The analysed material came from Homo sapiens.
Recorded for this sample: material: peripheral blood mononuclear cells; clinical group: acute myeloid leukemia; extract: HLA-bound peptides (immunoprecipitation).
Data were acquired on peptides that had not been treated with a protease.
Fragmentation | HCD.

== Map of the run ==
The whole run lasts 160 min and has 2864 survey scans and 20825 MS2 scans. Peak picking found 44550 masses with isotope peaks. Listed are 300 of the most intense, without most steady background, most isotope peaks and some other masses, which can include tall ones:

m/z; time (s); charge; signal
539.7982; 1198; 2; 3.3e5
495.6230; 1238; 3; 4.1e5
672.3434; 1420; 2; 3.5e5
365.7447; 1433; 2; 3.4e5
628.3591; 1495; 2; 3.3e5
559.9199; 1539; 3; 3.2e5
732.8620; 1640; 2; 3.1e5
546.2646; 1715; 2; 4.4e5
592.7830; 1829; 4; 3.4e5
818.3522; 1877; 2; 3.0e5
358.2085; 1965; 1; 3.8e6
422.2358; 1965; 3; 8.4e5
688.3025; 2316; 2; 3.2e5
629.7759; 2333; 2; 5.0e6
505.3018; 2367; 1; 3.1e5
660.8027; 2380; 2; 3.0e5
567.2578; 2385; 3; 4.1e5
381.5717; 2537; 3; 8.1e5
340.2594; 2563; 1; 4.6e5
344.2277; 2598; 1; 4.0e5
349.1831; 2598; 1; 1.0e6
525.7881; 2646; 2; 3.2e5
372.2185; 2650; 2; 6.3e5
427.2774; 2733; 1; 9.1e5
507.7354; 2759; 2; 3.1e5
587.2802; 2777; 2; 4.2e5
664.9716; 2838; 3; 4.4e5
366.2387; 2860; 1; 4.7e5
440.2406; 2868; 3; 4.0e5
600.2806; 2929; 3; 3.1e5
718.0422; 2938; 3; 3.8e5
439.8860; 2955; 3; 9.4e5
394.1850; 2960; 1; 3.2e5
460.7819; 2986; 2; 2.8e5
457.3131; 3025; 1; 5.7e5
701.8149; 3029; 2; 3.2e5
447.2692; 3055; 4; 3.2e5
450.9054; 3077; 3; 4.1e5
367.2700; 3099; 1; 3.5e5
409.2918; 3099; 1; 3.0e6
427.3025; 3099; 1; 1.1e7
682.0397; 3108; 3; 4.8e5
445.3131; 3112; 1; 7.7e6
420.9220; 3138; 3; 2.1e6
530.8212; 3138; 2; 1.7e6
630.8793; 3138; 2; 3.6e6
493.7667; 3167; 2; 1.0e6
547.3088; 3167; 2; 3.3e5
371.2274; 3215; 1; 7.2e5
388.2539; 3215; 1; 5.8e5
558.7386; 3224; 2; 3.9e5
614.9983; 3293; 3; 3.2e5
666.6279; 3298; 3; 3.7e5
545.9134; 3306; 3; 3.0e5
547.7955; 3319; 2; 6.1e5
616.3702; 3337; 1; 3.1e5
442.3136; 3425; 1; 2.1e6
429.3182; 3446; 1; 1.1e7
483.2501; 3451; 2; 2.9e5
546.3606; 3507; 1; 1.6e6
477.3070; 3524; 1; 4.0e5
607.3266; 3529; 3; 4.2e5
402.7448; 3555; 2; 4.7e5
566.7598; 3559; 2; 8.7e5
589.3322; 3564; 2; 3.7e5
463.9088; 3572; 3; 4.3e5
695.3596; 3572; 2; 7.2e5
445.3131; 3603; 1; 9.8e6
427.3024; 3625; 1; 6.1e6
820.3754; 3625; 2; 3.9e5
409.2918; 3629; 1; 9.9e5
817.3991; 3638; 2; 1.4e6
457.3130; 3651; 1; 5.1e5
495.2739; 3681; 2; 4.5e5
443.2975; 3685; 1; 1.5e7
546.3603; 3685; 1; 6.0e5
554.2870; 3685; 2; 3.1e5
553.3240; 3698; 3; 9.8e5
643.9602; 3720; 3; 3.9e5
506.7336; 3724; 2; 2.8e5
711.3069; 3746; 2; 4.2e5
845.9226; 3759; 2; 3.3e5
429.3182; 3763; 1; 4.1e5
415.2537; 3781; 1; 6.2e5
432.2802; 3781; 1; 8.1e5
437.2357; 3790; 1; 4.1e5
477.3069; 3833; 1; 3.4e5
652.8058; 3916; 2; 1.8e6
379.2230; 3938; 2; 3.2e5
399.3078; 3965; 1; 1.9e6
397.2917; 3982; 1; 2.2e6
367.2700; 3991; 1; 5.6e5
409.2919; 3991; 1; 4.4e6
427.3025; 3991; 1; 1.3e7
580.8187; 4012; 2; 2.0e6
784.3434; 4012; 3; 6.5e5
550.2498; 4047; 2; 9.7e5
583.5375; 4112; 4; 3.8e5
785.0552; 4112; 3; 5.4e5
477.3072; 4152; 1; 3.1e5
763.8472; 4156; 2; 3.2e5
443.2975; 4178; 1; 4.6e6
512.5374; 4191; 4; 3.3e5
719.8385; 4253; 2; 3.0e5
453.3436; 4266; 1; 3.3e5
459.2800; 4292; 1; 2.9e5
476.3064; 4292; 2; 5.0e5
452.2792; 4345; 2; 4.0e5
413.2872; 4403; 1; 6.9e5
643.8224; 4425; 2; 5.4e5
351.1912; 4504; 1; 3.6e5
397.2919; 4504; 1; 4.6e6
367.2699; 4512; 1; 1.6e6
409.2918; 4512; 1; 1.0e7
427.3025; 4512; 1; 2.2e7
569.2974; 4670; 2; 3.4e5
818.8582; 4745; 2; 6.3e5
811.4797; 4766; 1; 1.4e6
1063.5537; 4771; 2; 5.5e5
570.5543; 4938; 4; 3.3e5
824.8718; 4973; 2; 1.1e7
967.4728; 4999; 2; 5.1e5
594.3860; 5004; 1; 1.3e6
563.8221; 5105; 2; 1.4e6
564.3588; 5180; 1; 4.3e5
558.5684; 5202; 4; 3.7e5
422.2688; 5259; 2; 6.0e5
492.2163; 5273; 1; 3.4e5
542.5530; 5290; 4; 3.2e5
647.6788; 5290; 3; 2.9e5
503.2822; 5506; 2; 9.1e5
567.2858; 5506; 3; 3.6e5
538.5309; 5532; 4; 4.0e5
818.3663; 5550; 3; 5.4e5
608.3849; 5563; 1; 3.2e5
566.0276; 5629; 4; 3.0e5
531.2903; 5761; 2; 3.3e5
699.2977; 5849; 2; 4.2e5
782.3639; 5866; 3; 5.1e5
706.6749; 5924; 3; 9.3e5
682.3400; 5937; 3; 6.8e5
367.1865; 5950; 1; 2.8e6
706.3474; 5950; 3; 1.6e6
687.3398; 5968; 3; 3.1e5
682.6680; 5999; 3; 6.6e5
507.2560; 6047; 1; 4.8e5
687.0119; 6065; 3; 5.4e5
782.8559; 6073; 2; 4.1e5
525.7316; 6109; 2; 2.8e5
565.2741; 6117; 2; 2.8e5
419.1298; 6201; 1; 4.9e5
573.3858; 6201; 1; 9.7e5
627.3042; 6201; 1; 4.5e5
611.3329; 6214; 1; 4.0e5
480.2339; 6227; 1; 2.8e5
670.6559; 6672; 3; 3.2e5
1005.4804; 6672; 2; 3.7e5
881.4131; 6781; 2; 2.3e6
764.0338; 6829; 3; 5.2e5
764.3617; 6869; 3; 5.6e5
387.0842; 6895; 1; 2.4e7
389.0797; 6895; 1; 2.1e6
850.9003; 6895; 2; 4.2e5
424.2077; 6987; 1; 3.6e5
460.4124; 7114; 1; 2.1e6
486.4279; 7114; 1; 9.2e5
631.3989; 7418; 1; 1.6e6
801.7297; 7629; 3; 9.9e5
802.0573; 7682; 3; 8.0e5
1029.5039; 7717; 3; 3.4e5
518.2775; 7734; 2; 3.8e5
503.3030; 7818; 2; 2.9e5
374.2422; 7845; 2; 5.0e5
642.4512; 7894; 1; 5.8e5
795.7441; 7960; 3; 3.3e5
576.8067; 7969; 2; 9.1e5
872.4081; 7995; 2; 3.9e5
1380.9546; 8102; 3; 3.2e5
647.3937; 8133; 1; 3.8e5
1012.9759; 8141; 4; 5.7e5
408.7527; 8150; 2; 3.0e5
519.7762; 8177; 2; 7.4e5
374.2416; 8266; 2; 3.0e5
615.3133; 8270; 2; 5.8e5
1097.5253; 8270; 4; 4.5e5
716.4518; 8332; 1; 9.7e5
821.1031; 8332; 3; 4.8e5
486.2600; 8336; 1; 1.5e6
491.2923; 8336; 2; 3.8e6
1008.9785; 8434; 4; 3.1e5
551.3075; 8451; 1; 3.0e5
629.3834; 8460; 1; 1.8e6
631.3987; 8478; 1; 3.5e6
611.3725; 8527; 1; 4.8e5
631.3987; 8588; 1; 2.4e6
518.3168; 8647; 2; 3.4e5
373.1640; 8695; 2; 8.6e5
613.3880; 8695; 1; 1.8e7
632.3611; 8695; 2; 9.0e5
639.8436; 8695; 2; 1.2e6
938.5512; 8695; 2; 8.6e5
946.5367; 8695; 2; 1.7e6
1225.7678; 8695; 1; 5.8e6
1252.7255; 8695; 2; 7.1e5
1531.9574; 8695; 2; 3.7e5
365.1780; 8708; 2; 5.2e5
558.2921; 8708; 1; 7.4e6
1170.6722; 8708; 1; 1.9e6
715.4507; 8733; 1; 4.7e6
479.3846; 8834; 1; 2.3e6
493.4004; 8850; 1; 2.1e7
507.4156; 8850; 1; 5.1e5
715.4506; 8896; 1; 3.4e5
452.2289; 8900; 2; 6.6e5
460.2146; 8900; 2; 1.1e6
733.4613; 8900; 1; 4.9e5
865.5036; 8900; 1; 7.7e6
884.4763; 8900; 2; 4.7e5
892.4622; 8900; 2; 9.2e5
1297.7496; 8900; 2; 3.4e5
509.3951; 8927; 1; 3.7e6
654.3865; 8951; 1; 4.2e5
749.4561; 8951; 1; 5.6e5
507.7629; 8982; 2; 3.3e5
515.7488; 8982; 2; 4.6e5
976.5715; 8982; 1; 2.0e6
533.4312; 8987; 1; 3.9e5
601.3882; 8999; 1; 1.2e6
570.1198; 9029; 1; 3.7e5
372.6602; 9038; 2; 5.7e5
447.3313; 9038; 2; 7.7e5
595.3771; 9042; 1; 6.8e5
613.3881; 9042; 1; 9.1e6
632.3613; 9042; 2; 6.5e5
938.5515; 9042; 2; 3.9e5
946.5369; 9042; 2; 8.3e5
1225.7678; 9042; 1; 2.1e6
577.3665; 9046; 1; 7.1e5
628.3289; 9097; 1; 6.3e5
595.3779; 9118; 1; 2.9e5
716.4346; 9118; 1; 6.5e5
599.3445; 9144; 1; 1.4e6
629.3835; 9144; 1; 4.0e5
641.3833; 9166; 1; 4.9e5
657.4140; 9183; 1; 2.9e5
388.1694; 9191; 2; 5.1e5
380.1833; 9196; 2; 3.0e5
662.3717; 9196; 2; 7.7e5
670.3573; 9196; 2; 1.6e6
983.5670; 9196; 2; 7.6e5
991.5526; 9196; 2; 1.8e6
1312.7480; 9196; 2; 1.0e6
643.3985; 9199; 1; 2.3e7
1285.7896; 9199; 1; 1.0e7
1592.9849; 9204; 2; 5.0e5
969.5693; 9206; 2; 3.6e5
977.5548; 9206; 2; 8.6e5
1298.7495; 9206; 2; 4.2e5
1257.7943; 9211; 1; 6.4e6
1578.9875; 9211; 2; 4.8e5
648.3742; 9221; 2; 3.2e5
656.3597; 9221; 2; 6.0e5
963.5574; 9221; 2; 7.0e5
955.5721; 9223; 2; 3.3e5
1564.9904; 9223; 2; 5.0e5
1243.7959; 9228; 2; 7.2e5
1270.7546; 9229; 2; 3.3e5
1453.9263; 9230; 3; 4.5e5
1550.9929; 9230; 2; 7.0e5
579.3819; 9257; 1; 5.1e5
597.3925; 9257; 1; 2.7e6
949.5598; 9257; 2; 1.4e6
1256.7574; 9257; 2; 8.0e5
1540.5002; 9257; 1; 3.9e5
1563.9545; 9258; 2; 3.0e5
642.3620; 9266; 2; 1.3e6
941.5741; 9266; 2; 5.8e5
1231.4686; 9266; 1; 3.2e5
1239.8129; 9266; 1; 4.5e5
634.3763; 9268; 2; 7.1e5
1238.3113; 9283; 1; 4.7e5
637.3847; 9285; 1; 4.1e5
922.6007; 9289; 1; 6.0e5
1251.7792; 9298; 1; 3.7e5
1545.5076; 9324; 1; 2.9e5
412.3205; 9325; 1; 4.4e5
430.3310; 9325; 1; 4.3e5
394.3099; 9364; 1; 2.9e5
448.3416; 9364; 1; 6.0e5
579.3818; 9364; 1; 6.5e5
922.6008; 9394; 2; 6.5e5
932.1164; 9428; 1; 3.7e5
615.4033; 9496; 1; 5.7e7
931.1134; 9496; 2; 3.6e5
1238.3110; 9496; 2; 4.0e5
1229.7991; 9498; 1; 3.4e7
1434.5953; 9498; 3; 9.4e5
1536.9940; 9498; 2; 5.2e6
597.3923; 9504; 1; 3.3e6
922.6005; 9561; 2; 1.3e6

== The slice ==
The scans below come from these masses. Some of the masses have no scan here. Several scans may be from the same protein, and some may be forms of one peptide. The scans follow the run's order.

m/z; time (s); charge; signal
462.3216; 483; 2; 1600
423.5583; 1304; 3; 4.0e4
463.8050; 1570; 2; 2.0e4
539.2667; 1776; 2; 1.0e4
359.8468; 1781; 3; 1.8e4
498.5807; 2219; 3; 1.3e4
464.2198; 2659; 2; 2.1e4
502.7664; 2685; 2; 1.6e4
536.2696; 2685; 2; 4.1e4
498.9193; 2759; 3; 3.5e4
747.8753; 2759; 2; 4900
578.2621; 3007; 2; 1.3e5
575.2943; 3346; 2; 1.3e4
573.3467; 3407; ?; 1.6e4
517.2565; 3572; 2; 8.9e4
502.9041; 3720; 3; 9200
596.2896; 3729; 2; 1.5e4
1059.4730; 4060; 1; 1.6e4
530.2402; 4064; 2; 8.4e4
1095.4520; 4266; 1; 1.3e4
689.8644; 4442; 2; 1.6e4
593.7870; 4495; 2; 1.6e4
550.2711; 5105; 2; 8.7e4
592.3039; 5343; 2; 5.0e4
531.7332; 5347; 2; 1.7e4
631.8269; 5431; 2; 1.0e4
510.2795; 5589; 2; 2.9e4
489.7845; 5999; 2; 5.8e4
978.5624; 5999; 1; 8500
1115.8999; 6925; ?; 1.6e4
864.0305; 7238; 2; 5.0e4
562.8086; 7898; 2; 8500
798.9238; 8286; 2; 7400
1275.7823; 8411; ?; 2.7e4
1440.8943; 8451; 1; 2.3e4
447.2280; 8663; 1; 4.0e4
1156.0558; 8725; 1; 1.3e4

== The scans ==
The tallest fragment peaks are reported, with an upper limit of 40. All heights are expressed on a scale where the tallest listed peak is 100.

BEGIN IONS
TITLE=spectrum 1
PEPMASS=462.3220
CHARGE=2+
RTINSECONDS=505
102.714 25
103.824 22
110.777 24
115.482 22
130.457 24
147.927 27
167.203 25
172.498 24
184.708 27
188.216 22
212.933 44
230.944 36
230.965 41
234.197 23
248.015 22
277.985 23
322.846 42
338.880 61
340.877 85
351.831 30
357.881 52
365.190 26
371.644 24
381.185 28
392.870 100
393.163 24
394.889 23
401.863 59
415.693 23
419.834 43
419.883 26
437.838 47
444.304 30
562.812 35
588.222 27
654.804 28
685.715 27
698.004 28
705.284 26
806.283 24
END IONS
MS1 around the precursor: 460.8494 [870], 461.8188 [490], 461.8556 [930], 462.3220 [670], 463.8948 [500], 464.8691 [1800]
Best hit: no reliable match

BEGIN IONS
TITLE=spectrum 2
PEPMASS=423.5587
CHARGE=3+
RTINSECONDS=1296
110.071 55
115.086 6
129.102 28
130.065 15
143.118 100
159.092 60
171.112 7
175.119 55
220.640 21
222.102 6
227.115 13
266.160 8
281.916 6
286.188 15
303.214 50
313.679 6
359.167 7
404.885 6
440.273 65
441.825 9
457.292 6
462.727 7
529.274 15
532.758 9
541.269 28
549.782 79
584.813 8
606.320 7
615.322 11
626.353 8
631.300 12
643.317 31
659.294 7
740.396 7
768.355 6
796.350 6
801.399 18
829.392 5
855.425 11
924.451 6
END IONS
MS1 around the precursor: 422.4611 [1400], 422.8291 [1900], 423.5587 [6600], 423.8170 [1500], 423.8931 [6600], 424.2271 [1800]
Best hit: GISRDNWHKR [very high, 99%]
Peak labels: 143.118 a2, 549.782 y8²⁺, 440.273 y3, 159.092 immonium W, 110.071 immonium H, 175.119 y1, 303.214 y2, 643.317 b6, 541.269 y8-NH3²⁺, 220.640 y3²⁺, 801.399 a7, 529.274 b5, 286.188 y2-NH3, 855.425 y6, 615.322 a6, 626.353 y4, 266.160 HK internal, 171.112 b2, 740.396 y5, 359.167 SRD internal, 606.320 y9²⁺, 313.679 y4²⁺, 829.392 b7

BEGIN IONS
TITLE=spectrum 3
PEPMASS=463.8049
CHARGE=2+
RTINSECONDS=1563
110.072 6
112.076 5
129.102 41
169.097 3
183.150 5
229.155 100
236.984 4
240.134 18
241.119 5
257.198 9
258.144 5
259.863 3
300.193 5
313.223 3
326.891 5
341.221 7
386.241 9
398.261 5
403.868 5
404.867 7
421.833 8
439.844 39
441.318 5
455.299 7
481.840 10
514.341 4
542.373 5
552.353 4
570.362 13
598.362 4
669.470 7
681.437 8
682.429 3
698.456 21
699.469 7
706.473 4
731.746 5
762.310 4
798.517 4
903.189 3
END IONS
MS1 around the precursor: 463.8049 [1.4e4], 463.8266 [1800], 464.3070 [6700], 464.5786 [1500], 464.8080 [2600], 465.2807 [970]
Best hit: KEKKLAPI [very high, 99%]
Peak labels: 229.155 y2, 698.456 b6, 240.134 b2-H2O, 386.241 b3, 257.198 KK internal, 681.437 b6-NH3, 341.221 b6-NH3²⁺, 669.470 y6, 455.299 precursor-NH3²⁺, 300.193 y3, 398.261 b7²⁺, 441.318 KKLA internal, 241.119 b2-NH3, 258.144 b2, 798.517 y7, 514.341 b4, 313.223 KLA internal, 169.097 AP internal

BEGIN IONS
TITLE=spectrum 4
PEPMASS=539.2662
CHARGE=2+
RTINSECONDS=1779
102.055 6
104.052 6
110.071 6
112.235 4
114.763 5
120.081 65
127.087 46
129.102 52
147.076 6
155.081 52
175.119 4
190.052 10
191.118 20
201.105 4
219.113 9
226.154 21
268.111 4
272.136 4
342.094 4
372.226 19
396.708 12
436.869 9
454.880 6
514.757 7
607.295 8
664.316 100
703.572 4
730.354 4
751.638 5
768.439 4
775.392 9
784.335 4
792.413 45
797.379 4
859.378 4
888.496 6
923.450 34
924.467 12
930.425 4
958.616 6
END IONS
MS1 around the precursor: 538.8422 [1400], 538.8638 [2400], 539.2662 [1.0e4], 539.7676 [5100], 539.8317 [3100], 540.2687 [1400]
Best hit: GPMKGGNFGGR [very high, 99%]
Peak labels: 664.316 y7, 120.081 immonium F, 155.081 b2, 127.087 a2, 792.413 y8, 923.450 y9, 396.708 y8²⁺, 607.295 y6, 104.052 immonium M, 272.136 y3-NH3, 268.111 b3-H2O, 175.119 y1

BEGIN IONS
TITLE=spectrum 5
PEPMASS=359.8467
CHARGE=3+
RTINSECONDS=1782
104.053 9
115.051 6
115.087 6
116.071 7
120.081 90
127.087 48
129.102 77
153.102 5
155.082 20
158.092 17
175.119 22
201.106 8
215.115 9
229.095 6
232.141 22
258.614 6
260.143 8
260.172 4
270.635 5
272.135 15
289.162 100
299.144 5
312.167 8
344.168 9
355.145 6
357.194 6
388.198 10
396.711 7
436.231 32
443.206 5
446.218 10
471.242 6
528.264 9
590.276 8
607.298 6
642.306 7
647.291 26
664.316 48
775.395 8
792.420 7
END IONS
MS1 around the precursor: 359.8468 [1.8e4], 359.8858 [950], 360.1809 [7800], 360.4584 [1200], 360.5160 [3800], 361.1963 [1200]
Same neutral mass as scan 4, at another charge and at about the same time. Shared peaks include scan 4's b2, y1, y6, y7, y8 and y8²⁺.
Best hit: GPMKGGNFGGR [very high, 99%]
Peak labels: 289.162 y3, 120.081 immonium F, 664.316 y7, 127.087 a2, 436.231 y4, 647.291 y7-NH3, 232.141 y2, 175.119 y1, 155.082 b2, 158.092 y1-NH3, 272.135 y3-NH3, 388.198 y8-NH3²⁺, 528.264 b6, 104.053 immonium M, 215.115 y2-NH3, 775.395 y8-NH3, 260.143 MK internal, 590.276 y6-NH3, 642.306 b7, 792.420 y8, 396.711 y8²⁺, 357.194 PMK internal, 115.051 GG internal, 471.242 b5, 607.298 y6, 229.095 GGN internal, 443.206 b10-H2O²⁺

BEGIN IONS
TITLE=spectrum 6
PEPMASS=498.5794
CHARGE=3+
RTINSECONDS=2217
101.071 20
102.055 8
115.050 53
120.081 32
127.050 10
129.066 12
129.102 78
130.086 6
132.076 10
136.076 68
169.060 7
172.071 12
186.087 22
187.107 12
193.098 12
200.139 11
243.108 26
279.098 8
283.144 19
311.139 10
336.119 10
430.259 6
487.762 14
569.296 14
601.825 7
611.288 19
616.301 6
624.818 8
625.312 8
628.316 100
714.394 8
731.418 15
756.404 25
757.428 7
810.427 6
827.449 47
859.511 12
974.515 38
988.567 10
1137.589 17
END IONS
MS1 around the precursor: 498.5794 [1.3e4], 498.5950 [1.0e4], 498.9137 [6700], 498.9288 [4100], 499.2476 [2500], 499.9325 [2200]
Best hit: GGGGQYFAKPRNQGG [very high, 99%]
Peak labels: 628.316 y6, 136.076 immonium Y, 115.050 b2, 827.449 y8, 974.515 y9, 120.081 immonium F, 243.108 y3-H2O, 756.404 y7, 186.087 GQ internal, 101.071 immonium Q, 283.144 YF-CO internal, 611.288 y6-NH3, 1137.589 y10, 569.296 y10²⁺, 487.762 y9²⁺, 172.071 b3, 200.139 AK internal, 311.139 YF internal, 624.818 y11-NH3²⁺, 810.427 y8-NH3

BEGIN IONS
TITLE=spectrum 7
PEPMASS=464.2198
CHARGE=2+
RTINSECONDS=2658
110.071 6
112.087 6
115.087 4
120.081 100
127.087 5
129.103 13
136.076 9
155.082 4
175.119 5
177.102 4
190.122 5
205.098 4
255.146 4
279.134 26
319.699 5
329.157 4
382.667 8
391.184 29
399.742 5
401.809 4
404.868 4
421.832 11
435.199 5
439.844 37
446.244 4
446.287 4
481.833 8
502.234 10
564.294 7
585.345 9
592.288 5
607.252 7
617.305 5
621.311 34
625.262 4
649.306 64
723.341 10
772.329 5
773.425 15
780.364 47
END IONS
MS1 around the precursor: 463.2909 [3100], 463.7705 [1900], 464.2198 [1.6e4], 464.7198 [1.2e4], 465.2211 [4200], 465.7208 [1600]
Best hit: FGGRSSGPY [very high, 99%]
Peak labels: 120.081 immonium F, 649.306 b7, 780.364 y8, 621.311 a7, 279.134 y2, 723.341 y7, 136.076 immonium Y, 112.087 immonium R-NH3, 592.288 b6, 127.087 GP-CO internal, 177.102 a2, 155.082 GP internal, 205.098 b2

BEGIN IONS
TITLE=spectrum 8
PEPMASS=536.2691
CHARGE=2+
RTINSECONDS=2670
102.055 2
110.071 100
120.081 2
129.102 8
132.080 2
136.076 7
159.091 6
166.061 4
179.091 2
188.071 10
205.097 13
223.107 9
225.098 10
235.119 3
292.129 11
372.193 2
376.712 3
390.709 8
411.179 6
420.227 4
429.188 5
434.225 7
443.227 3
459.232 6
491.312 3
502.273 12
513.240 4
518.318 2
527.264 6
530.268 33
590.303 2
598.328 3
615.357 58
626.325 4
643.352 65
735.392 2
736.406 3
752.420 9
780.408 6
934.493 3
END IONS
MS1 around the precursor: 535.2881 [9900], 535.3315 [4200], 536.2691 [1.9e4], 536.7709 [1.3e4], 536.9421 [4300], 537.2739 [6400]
Best hit: RSQSAIHSW [very high, 99%]
Peak labels: 110.071 immonium H, 643.352 b6, 615.357 a6, 530.268 b5, 205.097 y1, 502.273 a5, 292.129 y2, 225.098 HS internal, 752.420 a7, 390.709 b7²⁺, 434.225 b8²⁺, 159.091 immonium W, 411.179 y3-H2O, 527.264 precursor-H2O²⁺, 459.232 b4, 780.408 b7, 429.188 y3, 513.240 b5-NH3, 626.325 b6-NH3

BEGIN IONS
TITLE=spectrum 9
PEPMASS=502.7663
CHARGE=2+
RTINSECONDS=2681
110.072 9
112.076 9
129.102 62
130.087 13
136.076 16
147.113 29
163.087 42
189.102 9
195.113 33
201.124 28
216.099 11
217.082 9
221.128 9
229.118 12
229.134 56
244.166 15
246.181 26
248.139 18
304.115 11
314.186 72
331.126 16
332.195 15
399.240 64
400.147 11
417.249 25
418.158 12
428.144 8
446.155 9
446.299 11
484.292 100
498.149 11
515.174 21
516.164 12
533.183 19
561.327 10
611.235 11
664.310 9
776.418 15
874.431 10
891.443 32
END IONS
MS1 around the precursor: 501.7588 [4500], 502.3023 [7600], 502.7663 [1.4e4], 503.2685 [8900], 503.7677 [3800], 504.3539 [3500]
Best hit: IDNTDSIVK [very high, 99%]
Peak labels: 129.102 y1-H2O, 891.443 y8, 147.113 y1, 201.124 a2, 246.181 y2, 331.126 DNT internal, 776.418 y7, 130.087 y1-NH3, 229.118 b2, 418.158 NTDS internal, 304.115 TDS internal, 446.299 y4, 874.431 y8-NH3, 561.327 y5, 446.155 DNTD internal

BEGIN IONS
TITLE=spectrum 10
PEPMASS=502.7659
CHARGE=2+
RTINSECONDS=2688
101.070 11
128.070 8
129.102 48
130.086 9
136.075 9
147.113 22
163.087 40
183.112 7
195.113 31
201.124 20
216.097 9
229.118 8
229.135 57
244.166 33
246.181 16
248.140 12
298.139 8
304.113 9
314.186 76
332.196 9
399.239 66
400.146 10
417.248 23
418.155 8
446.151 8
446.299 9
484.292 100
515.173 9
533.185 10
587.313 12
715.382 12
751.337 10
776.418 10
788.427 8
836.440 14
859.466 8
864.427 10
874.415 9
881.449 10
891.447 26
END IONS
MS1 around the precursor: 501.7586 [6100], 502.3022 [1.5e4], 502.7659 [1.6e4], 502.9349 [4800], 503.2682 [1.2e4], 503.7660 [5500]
Same precursor as scan 9 and at about the same time. The peaks in common include scan 9's b2, y1, y2, y4, y7 and y8.
Best hit: IDNTDSIVK [very high, 99%]
Peak labels: 129.102 y1-H2O, 891.447 y8, 147.113 y1, 201.124 a2, 246.181 y2, 776.418 y7, 446.299 y4, 874.415 y8-NH3, 130.086 y1-NH3, 229.118 b2

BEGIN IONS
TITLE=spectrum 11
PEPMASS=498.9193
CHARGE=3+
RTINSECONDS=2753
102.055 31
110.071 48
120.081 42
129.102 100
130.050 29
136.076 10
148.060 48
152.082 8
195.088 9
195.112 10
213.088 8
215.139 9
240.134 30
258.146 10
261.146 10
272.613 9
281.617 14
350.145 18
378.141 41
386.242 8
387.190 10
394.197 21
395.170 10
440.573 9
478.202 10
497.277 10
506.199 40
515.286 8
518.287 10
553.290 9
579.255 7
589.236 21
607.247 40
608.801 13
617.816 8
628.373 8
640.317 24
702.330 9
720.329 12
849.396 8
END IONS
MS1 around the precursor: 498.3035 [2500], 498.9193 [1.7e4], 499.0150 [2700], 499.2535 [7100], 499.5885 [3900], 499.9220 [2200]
Best hit: (pyro)-QEHQTLKEKELE [very high, 99%]
Peak labels: 110.071 immonium H, 148.060 y1, 378.141 b3, 607.247 b5, 506.199 b4, 102.055 immonium E, 240.134 KE-H2O internal, 130.050 y1-H2O, 589.236 b5-H2O, 350.145 a3, 608.801 b10-H2O²⁺, 720.329 b6, 258.146 KE internal, 518.287 y4, 387.190 EKE internal, 478.202 a4, 395.170 EHQ internal, 261.146 y2, 553.290 b9²⁺, 702.330 b6-H2O, 215.139 TL internal, 213.088 a2, 617.816 b10²⁺, 515.286 KEKE internal, 386.242 KEK internal, 579.255 a5

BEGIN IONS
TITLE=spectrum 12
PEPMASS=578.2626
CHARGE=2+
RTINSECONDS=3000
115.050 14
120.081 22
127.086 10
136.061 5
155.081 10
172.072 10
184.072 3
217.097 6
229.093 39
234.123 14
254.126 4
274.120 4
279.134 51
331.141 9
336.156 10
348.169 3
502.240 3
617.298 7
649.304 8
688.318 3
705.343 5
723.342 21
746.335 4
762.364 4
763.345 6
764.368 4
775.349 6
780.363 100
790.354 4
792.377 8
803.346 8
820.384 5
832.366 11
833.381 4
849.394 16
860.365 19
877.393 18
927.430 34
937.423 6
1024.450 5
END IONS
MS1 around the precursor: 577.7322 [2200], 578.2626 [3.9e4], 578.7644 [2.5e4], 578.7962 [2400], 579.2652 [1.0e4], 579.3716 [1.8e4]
Against scan 7, the neutral mass is about 228.09 Da heavier. Recurring here: that scan's y2, y7 and y8. Moved by the same mass: that scan's b7 to 877.393 (b10 here).
Best hit: GGNFGGRSSGPY [very high, 99%]
Peak labels: 780.363 y8, 279.134 y2, 229.093 b3, 927.430 y9, 120.081 immonium F, 723.342 y7, 860.365 b10-NH3, 877.393 b10, 849.394 a10, 115.050 b2, 336.156 y3, 172.072 GN internal, 155.081 GP internal, 127.086 GP-CO internal, 803.346 b9-NH3, 1024.450 y10-NH3

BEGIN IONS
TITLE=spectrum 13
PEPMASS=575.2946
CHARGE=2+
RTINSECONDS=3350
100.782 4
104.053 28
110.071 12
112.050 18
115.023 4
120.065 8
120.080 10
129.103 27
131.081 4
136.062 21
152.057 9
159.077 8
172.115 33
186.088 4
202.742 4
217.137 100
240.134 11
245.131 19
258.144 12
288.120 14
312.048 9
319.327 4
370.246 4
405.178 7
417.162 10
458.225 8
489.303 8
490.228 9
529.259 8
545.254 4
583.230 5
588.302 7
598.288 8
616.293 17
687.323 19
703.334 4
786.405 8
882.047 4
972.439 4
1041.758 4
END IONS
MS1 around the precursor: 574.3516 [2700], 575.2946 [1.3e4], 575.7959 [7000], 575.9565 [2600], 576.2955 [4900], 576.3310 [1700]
Best hit: not identified

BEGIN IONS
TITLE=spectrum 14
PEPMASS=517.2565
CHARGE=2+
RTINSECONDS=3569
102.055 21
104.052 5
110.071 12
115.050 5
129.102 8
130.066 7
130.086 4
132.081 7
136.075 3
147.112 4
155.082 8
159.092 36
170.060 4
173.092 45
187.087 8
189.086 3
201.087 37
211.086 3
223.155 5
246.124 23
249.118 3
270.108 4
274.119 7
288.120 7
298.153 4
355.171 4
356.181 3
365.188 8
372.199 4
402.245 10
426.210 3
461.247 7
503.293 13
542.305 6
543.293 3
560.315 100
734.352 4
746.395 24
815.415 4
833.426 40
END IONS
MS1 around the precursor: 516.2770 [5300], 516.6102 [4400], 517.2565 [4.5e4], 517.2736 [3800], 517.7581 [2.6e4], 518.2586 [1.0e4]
Best hit: AESWGTGRAV [very high, 99%]
Peak labels: 560.315 y6, 173.092 a2, 833.426 y8, 201.087 b2, 159.092 immonium W, 746.395 y7, 246.124 SW-CO internal, 102.055 immonium E, 503.293 y5, 402.245 y4, 365.188 y7-NH3²⁺, 274.119 SW internal, 288.120 b3, 542.305 y6-H2O, 815.415 y8-H2O, 270.108 b3-H2O, 372.199 GTGR internal, 543.293 y6-NH3

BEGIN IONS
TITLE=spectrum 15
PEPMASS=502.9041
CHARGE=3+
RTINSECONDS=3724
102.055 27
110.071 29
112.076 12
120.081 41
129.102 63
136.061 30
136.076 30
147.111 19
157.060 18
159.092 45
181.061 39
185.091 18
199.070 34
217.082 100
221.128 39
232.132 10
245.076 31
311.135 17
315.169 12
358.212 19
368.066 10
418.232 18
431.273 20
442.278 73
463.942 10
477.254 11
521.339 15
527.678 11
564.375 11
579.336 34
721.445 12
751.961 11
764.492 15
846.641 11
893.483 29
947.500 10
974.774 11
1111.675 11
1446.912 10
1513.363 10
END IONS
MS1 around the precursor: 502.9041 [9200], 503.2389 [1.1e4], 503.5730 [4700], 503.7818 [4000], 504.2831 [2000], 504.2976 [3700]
Best hit: no peptide assigned

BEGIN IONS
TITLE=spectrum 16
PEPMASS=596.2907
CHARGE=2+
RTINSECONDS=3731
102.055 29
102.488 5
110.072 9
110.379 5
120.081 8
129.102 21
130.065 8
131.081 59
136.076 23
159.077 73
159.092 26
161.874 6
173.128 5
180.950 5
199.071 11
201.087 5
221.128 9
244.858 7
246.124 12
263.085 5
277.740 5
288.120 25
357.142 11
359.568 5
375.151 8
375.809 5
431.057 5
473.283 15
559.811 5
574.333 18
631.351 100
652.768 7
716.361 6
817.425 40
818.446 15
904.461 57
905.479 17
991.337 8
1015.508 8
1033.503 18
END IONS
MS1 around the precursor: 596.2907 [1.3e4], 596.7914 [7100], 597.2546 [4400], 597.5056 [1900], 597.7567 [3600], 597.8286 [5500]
Best hit: SAESWGTGRAVA [very high, 99%]
Peak labels: 631.351 y7, 159.077 b2, 131.081 a2, 904.461 y9, 817.425 y8, 102.055 immonium E, 159.092 immonium W, 288.120 b3, 1033.503 y10, 574.333 y6, 473.283 y5, 357.142 b4-H2O, 375.151 b4, 1015.508 y10-H2O, 201.087 AE internal

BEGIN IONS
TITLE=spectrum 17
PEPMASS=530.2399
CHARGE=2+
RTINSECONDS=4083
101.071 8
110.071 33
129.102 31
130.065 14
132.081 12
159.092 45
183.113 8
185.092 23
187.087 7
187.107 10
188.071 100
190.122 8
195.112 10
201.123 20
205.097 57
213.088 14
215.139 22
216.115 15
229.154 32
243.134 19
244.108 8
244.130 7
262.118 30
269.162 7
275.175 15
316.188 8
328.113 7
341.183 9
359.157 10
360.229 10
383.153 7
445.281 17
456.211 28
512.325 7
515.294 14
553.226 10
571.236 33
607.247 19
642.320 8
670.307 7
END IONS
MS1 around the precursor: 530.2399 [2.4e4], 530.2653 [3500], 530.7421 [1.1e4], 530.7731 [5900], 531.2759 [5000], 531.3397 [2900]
Best hit: DPDKDVQGW [very high, 99%]
Peak labels: 205.097 y1, 159.092 immonium W, 571.236 b5, 262.118 y2, 456.211 b4, 185.092 a2, 213.088 b2, 359.157 DKD internal, 553.226 b5-H2O, 341.183 PDK internal, 244.108 y2-H2O, 101.071 immonium Q, 328.113 b3, 670.307 b6, 187.087 y1-H2O

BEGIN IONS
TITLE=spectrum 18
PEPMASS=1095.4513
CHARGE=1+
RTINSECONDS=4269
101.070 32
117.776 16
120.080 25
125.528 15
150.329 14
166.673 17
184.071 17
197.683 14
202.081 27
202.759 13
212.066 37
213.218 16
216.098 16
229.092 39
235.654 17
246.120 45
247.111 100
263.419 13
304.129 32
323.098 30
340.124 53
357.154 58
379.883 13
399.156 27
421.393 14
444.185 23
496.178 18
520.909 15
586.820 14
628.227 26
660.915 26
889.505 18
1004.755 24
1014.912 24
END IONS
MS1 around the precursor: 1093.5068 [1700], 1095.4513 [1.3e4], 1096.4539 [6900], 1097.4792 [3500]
Best hit: NNQSSNFGPM [high, 95%]
Peak labels: 247.111 y2, 357.154 b3, 229.092 b2, 101.070 immonium Q, 304.129 y3, 628.227 b6-NH3, 120.080 immonium F, 444.185 b4

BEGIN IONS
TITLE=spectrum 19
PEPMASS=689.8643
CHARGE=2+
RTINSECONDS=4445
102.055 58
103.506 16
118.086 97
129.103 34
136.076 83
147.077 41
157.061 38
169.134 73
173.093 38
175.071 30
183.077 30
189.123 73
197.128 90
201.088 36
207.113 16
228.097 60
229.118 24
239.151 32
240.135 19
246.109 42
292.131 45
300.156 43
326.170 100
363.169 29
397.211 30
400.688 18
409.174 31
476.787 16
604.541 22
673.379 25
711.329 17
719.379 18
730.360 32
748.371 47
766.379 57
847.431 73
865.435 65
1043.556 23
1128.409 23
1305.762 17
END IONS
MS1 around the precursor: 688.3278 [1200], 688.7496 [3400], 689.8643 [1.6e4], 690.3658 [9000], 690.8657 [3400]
Best hit: SSAYQKTVPVEAV [very high, 99%]
Peak labels: 326.170 PVE internal, 118.086 y1, 197.128 VP internal, 136.076 immonium Y, 169.134 VP-CO internal, 847.431 b8-H2O, 189.123 y2, 865.435 b8, 228.097 b3-H2O, 102.055 immonium E, 766.379 b7, 748.371 b7-H2O, 292.131 YQ internal, 300.156 y3-H2O, 246.109 b3, 147.077 a2, 173.093 EA-CO internal, 157.061 b2-H2O, 201.088 EA internal, 409.174 b4, 183.077 EA-H2O internal, 397.211 PVEA internal, 175.071 b2, 363.169 AYQ internal, 229.118 VE internal, 1043.556 b10-H2O

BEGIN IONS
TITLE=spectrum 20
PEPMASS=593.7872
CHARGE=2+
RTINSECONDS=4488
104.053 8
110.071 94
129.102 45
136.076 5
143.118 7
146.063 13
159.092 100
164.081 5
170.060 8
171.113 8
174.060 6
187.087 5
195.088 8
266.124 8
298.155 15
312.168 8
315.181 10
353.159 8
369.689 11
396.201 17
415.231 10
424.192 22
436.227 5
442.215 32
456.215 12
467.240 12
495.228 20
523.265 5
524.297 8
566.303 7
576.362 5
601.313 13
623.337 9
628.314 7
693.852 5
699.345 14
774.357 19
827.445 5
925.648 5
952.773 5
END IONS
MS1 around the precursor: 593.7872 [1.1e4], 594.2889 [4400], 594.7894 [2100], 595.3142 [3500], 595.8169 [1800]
Best hit: (ac)-MWKASAGHAVS [very high, 99%]
Peak labels: 159.092 immonium W, 110.071 immonium H, 774.357 b7, 699.345 y8, 146.063 a1, 456.215 b8²⁺, 315.181 WK internal, 353.159 SAGH internal, 266.124 AGH internal, 104.053 immonium M, 195.088 GH internal, 171.113 AV internal, 143.118 AV-CO internal, 628.314 y7, 174.060 b1, 523.265 y6-H2O, 827.445 y9

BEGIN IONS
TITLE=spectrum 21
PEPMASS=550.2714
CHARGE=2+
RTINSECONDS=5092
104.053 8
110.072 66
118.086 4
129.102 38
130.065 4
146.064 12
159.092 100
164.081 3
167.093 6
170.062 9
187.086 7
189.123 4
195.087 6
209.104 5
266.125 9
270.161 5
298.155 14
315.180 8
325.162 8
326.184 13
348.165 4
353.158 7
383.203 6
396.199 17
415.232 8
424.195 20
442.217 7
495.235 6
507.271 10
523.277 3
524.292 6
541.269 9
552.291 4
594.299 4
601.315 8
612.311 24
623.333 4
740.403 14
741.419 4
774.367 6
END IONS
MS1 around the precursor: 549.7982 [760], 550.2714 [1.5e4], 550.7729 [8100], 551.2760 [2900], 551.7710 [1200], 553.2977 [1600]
Against scan 20, this peptide measures about 87.03 Da lighter. Recurring here: that scan's b7. Shifted by that mass: that scan's y7 to 541.269 (y6 here), y8 to 612.311 (y7 here), y9 to 740.403 (y8 here).
Best hit: (ac)-MWKASAGHAV [very high, 99%]
Peak labels: 159.092 immonium W, 110.072 immonium H, 612.311 y7, 740.403 y8, 326.184 y3, 146.064 a1, 266.125 AGH internal, 541.269 y6, 315.180 WK internal, 104.053 immonium M, 353.158 SAGH internal, 167.093 GH-CO internal, 383.203 y4, 774.367 b7, 195.087 GH internal, 209.104 HA internal, 118.086 y1, 594.299 y7-H2O, 189.123 y2

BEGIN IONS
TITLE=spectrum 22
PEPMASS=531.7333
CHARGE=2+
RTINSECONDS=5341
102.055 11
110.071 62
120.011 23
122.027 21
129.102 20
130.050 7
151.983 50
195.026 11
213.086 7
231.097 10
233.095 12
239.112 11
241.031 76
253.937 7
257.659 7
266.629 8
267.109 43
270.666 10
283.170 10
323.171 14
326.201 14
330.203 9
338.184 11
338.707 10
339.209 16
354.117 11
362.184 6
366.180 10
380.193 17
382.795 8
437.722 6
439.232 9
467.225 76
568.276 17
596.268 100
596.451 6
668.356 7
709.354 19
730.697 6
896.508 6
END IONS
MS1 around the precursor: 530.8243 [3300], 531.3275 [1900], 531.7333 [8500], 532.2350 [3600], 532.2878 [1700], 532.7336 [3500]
Best hit: no peptide assigned

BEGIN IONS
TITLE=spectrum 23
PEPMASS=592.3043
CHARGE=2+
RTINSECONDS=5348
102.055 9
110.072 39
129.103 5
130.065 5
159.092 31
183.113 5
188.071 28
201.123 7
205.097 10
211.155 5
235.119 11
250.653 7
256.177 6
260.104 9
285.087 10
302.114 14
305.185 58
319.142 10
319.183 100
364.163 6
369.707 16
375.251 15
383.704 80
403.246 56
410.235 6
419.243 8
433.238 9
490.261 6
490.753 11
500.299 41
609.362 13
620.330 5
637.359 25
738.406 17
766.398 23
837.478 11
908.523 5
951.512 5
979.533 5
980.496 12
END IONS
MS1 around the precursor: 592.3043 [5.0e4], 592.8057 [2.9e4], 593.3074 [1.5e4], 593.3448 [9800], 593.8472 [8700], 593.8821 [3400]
Best hit: RVFPHEVNW [very high, 99%]
Peak labels: 319.183 b5²⁺, 383.704 b6²⁺, 403.246 b3, 500.299 b4, 110.072 immonium H, 159.092 immonium W, 637.359 b5, 766.398 b6, 738.406 a6, 375.251 a3, 302.114 y2-NH3, 609.362 a5, 235.119 PH internal, 319.142 y2, 205.097 y1, 433.238 b7²⁺, 102.055 immonium E, 250.653 b4²⁺, 364.163 PHE internal, 490.261 b8²⁺, 256.177 b2, 620.330 b5-NH3

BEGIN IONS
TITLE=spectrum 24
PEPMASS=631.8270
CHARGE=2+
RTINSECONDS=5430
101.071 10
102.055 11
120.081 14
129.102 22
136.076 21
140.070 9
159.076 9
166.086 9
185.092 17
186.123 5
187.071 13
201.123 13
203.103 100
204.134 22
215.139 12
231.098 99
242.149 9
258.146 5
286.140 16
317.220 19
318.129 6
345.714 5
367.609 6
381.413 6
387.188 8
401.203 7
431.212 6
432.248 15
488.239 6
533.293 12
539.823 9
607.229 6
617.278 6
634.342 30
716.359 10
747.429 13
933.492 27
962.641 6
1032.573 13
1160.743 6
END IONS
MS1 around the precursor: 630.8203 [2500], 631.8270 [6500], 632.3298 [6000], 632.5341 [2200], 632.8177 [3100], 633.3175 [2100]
Best hit: TEVGEITTDLGK [very high, 99%]
Peak labels: 203.103 a2, 231.098 b2, 634.342 y6, 933.492 y9, 129.102 y1-H2O, 204.134 y2, 317.220 y3, 286.140 EVG internal, 432.248 y4, 187.071 GE internal, 1032.573 y10, 747.429 y7, 215.139 IT internal, 533.293 y5, 102.055 immonium E, 159.076 GE-CO internal, 387.188 b4, 401.203 GEIT internal, 318.129 TTD internal, 431.212 ITTD internal, 186.123 y2-H2O

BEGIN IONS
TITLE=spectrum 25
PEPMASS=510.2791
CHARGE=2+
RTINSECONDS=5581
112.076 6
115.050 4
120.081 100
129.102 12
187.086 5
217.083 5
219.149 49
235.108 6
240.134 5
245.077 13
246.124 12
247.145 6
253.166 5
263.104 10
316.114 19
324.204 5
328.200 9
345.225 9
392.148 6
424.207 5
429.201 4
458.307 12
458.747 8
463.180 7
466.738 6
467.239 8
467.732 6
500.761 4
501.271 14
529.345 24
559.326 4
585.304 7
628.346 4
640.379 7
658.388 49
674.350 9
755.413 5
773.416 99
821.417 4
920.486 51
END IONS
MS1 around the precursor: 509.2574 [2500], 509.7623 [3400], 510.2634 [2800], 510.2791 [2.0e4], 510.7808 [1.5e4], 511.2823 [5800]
Best hit: VFDEAIRAV [very high, 99%]
Peak labels: 120.081 immonium F, 773.416 y7, 920.486 y8, 658.388 y6, 219.149 a2, 529.345 y5, 316.114 DEA internal, 501.271 precursor-H2O²⁺, 245.077 DE internal, 458.307 y4, 263.104 FD internal, 328.200 y3-NH3, 345.225 y3, 463.180 FDEA internal, 640.379 y6-H2O, 247.145 b2, 235.108 FD-CO internal, 392.148 FDE internal, 217.083 DE-CO internal, 429.201 DEAI internal

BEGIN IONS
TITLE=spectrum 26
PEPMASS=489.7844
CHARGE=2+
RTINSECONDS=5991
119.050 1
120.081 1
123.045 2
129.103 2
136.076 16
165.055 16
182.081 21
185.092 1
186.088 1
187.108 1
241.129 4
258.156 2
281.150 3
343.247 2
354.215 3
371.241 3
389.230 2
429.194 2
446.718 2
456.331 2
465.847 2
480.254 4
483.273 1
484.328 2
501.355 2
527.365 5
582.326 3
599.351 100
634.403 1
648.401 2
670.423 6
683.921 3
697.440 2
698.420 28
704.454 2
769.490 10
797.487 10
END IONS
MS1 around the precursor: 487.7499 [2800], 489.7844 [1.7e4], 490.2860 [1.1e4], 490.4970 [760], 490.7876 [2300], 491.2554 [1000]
Best hit: TRIIDVVY [very high, 99%]
Peak labels: 599.351 b5, 698.420 b6, 182.081 y1, 136.076 immonium Y, 769.490 a7, 797.487 b7, 670.423 a6, 241.129 b2-NH3, 582.326 b5-NH3, 371.241 b3, 281.150 y2, 354.215 b3-NH3, 258.156 b2, 484.328 b4, 456.331 a4, 343.247 a3

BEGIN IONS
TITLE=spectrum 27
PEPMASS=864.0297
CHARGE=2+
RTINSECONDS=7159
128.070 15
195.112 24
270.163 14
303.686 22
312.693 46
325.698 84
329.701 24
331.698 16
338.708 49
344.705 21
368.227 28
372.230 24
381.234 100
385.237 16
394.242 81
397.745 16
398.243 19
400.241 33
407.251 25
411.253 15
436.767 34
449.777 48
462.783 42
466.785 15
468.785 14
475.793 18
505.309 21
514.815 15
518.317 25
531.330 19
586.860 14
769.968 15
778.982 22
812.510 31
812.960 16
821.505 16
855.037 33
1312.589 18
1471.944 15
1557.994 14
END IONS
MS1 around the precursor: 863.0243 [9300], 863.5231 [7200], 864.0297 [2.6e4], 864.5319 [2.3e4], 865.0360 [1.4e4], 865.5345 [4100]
Best hit: unassigned

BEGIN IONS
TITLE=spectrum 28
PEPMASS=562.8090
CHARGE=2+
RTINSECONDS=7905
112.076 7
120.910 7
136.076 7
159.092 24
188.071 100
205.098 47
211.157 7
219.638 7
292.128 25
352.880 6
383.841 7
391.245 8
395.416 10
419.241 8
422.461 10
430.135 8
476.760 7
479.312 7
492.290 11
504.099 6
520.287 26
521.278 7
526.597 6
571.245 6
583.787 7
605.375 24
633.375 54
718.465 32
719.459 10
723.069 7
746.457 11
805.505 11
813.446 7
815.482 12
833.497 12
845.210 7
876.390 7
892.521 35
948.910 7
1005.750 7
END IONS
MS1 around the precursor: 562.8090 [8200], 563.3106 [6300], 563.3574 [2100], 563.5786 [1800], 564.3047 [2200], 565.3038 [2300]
Best hit: RVYTLLSSW [very high, 99%]
Peak labels: 633.375 b5, 205.098 y1, 718.465 a6, 520.287 b4, 292.128 y2, 159.092 immonium W, 605.375 a5, 815.482 b7-H2O, 833.497 b7, 746.457 b6, 419.241 b3, 391.245 a3, 136.076 immonium Y

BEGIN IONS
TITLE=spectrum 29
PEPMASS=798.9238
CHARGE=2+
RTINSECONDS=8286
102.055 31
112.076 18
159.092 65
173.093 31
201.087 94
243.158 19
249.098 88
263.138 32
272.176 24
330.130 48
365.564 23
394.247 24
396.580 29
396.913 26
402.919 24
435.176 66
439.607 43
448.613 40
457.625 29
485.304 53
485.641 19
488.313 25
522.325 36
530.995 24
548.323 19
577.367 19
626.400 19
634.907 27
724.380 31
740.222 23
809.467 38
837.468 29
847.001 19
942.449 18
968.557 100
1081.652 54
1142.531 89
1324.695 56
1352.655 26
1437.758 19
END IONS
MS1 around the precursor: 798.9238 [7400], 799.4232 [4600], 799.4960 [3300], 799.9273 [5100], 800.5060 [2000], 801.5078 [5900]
Best hit: AEEWLGGRDAGPLLI [high, 90%]
Peak labels: 968.557 y10, 201.087 b2, 1142.531 b11, 159.092 immonium W, 1081.652 y11, 330.130 b3, 102.055 immonium E, 173.093 a2, 724.380 b14-H2O²⁺, 837.468 y8-NH3, 1352.655 b13

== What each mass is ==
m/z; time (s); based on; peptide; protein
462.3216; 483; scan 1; unlabelled; -
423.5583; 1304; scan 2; GISRDNWHKR; RPS8
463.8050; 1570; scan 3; KEKKLAPI; RAC2
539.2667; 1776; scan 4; GPMKGGNFGGR; HNRNPA1 (or a close relative)
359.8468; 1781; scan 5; GPMKGGNFGGR; HNRNPA1 (or a close relative)
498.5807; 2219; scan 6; GGGGQYFAKPRNQGG; HNRNPA1 (or a close relative)
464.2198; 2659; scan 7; FGGRSSGPY; HNRNPA1 (or a close relative)
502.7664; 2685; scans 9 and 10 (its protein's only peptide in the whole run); IDNTDSIVK; IQGAP2 (rests on one peptide)
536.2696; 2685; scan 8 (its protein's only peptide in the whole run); RSQSAIHSW; MED12L (rests on one peptide)
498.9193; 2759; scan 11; (pyro)-QEHQTLKEKELE; CTTN
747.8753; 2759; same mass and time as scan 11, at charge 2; (pyro)-QEHQTLKEKELE; CTTN
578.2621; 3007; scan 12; GGNFGGRSSGPY; HNRNPA1 (or a close relative)
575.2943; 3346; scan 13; unlabelled; -
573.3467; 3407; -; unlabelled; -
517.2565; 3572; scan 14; AESWGTGRAV; RPL4
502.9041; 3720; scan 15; unlabelled; -
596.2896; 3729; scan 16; SAESWGTGRAVA; RPL4
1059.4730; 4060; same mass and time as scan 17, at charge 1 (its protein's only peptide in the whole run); DPDKDVQGW; PPP1CA (or a close relative) (rests on one peptide)
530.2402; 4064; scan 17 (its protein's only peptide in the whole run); DPDKDVQGW; PPP1CA (or a close relative) (rests on one peptide)
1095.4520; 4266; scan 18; NNQSSNFGPM; HNRNPA1 (or a close relative)
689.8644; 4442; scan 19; SSAYQKTVPVEAV; CTTN
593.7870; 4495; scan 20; (ac)-MWKASAGHAVS; CTTN
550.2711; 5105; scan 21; (ac)-MWKASAGHAV; CTTN
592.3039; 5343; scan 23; RVFPHEVNW; GTF3C1
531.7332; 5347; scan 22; unlabelled; -
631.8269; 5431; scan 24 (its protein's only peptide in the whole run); TEVGEITTDLGK; SUPT16H (rests on one peptide)
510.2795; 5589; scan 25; VFDEAIRAV; RAC2 (or a close relative)
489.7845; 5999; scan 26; TRIIDVVY; RPS8
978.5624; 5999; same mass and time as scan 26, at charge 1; TRIIDVVY; RPS8
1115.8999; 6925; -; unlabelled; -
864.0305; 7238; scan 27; unlabelled; -
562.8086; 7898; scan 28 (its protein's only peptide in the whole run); RVYTLLSSW; ALOX12 (rests on one peptide)
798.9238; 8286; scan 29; AEEWLGGRDAGPLLI; CORO1A
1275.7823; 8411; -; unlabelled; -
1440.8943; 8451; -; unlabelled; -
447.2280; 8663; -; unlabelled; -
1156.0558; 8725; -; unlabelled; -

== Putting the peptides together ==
- Scans 2 and 26: 2 peptides of Small ribosomal subunit protein eS8 (RPS8, P62241). These scans cover residues 2-11 and 76-83 of its 208 residues.
- Scans 3 and 25: 2 peptides of Ras-related C3 botulinum toxin substrate 2 (RAC2, P15153). These scans cover residues 130-137 and 168-176 of its 192 residues. 1 of the peptides could also come from a close relative.
- Scans 4, 5, 6, 7, 12 and 18: 5 peptides of Heterogeneous nuclear ribonucleoprotein A1 (HNRNPA1, P09651). These scans cover residues 319-356 of its 372 residues. Each could also come from a close relative.
- Scans 11, 19, 20 and 21: 4 peptides of Src substrate cortactin (CTTN, Q14247). These scans cover residues 1-11, 64-75 and 331-343 of its 550 residues.
- Scans 14 and 16: 2 peptides of Large ribosomal subunit protein uL4 (RPL4, P36578). These scans cover residues 63-74 of its 427 residues.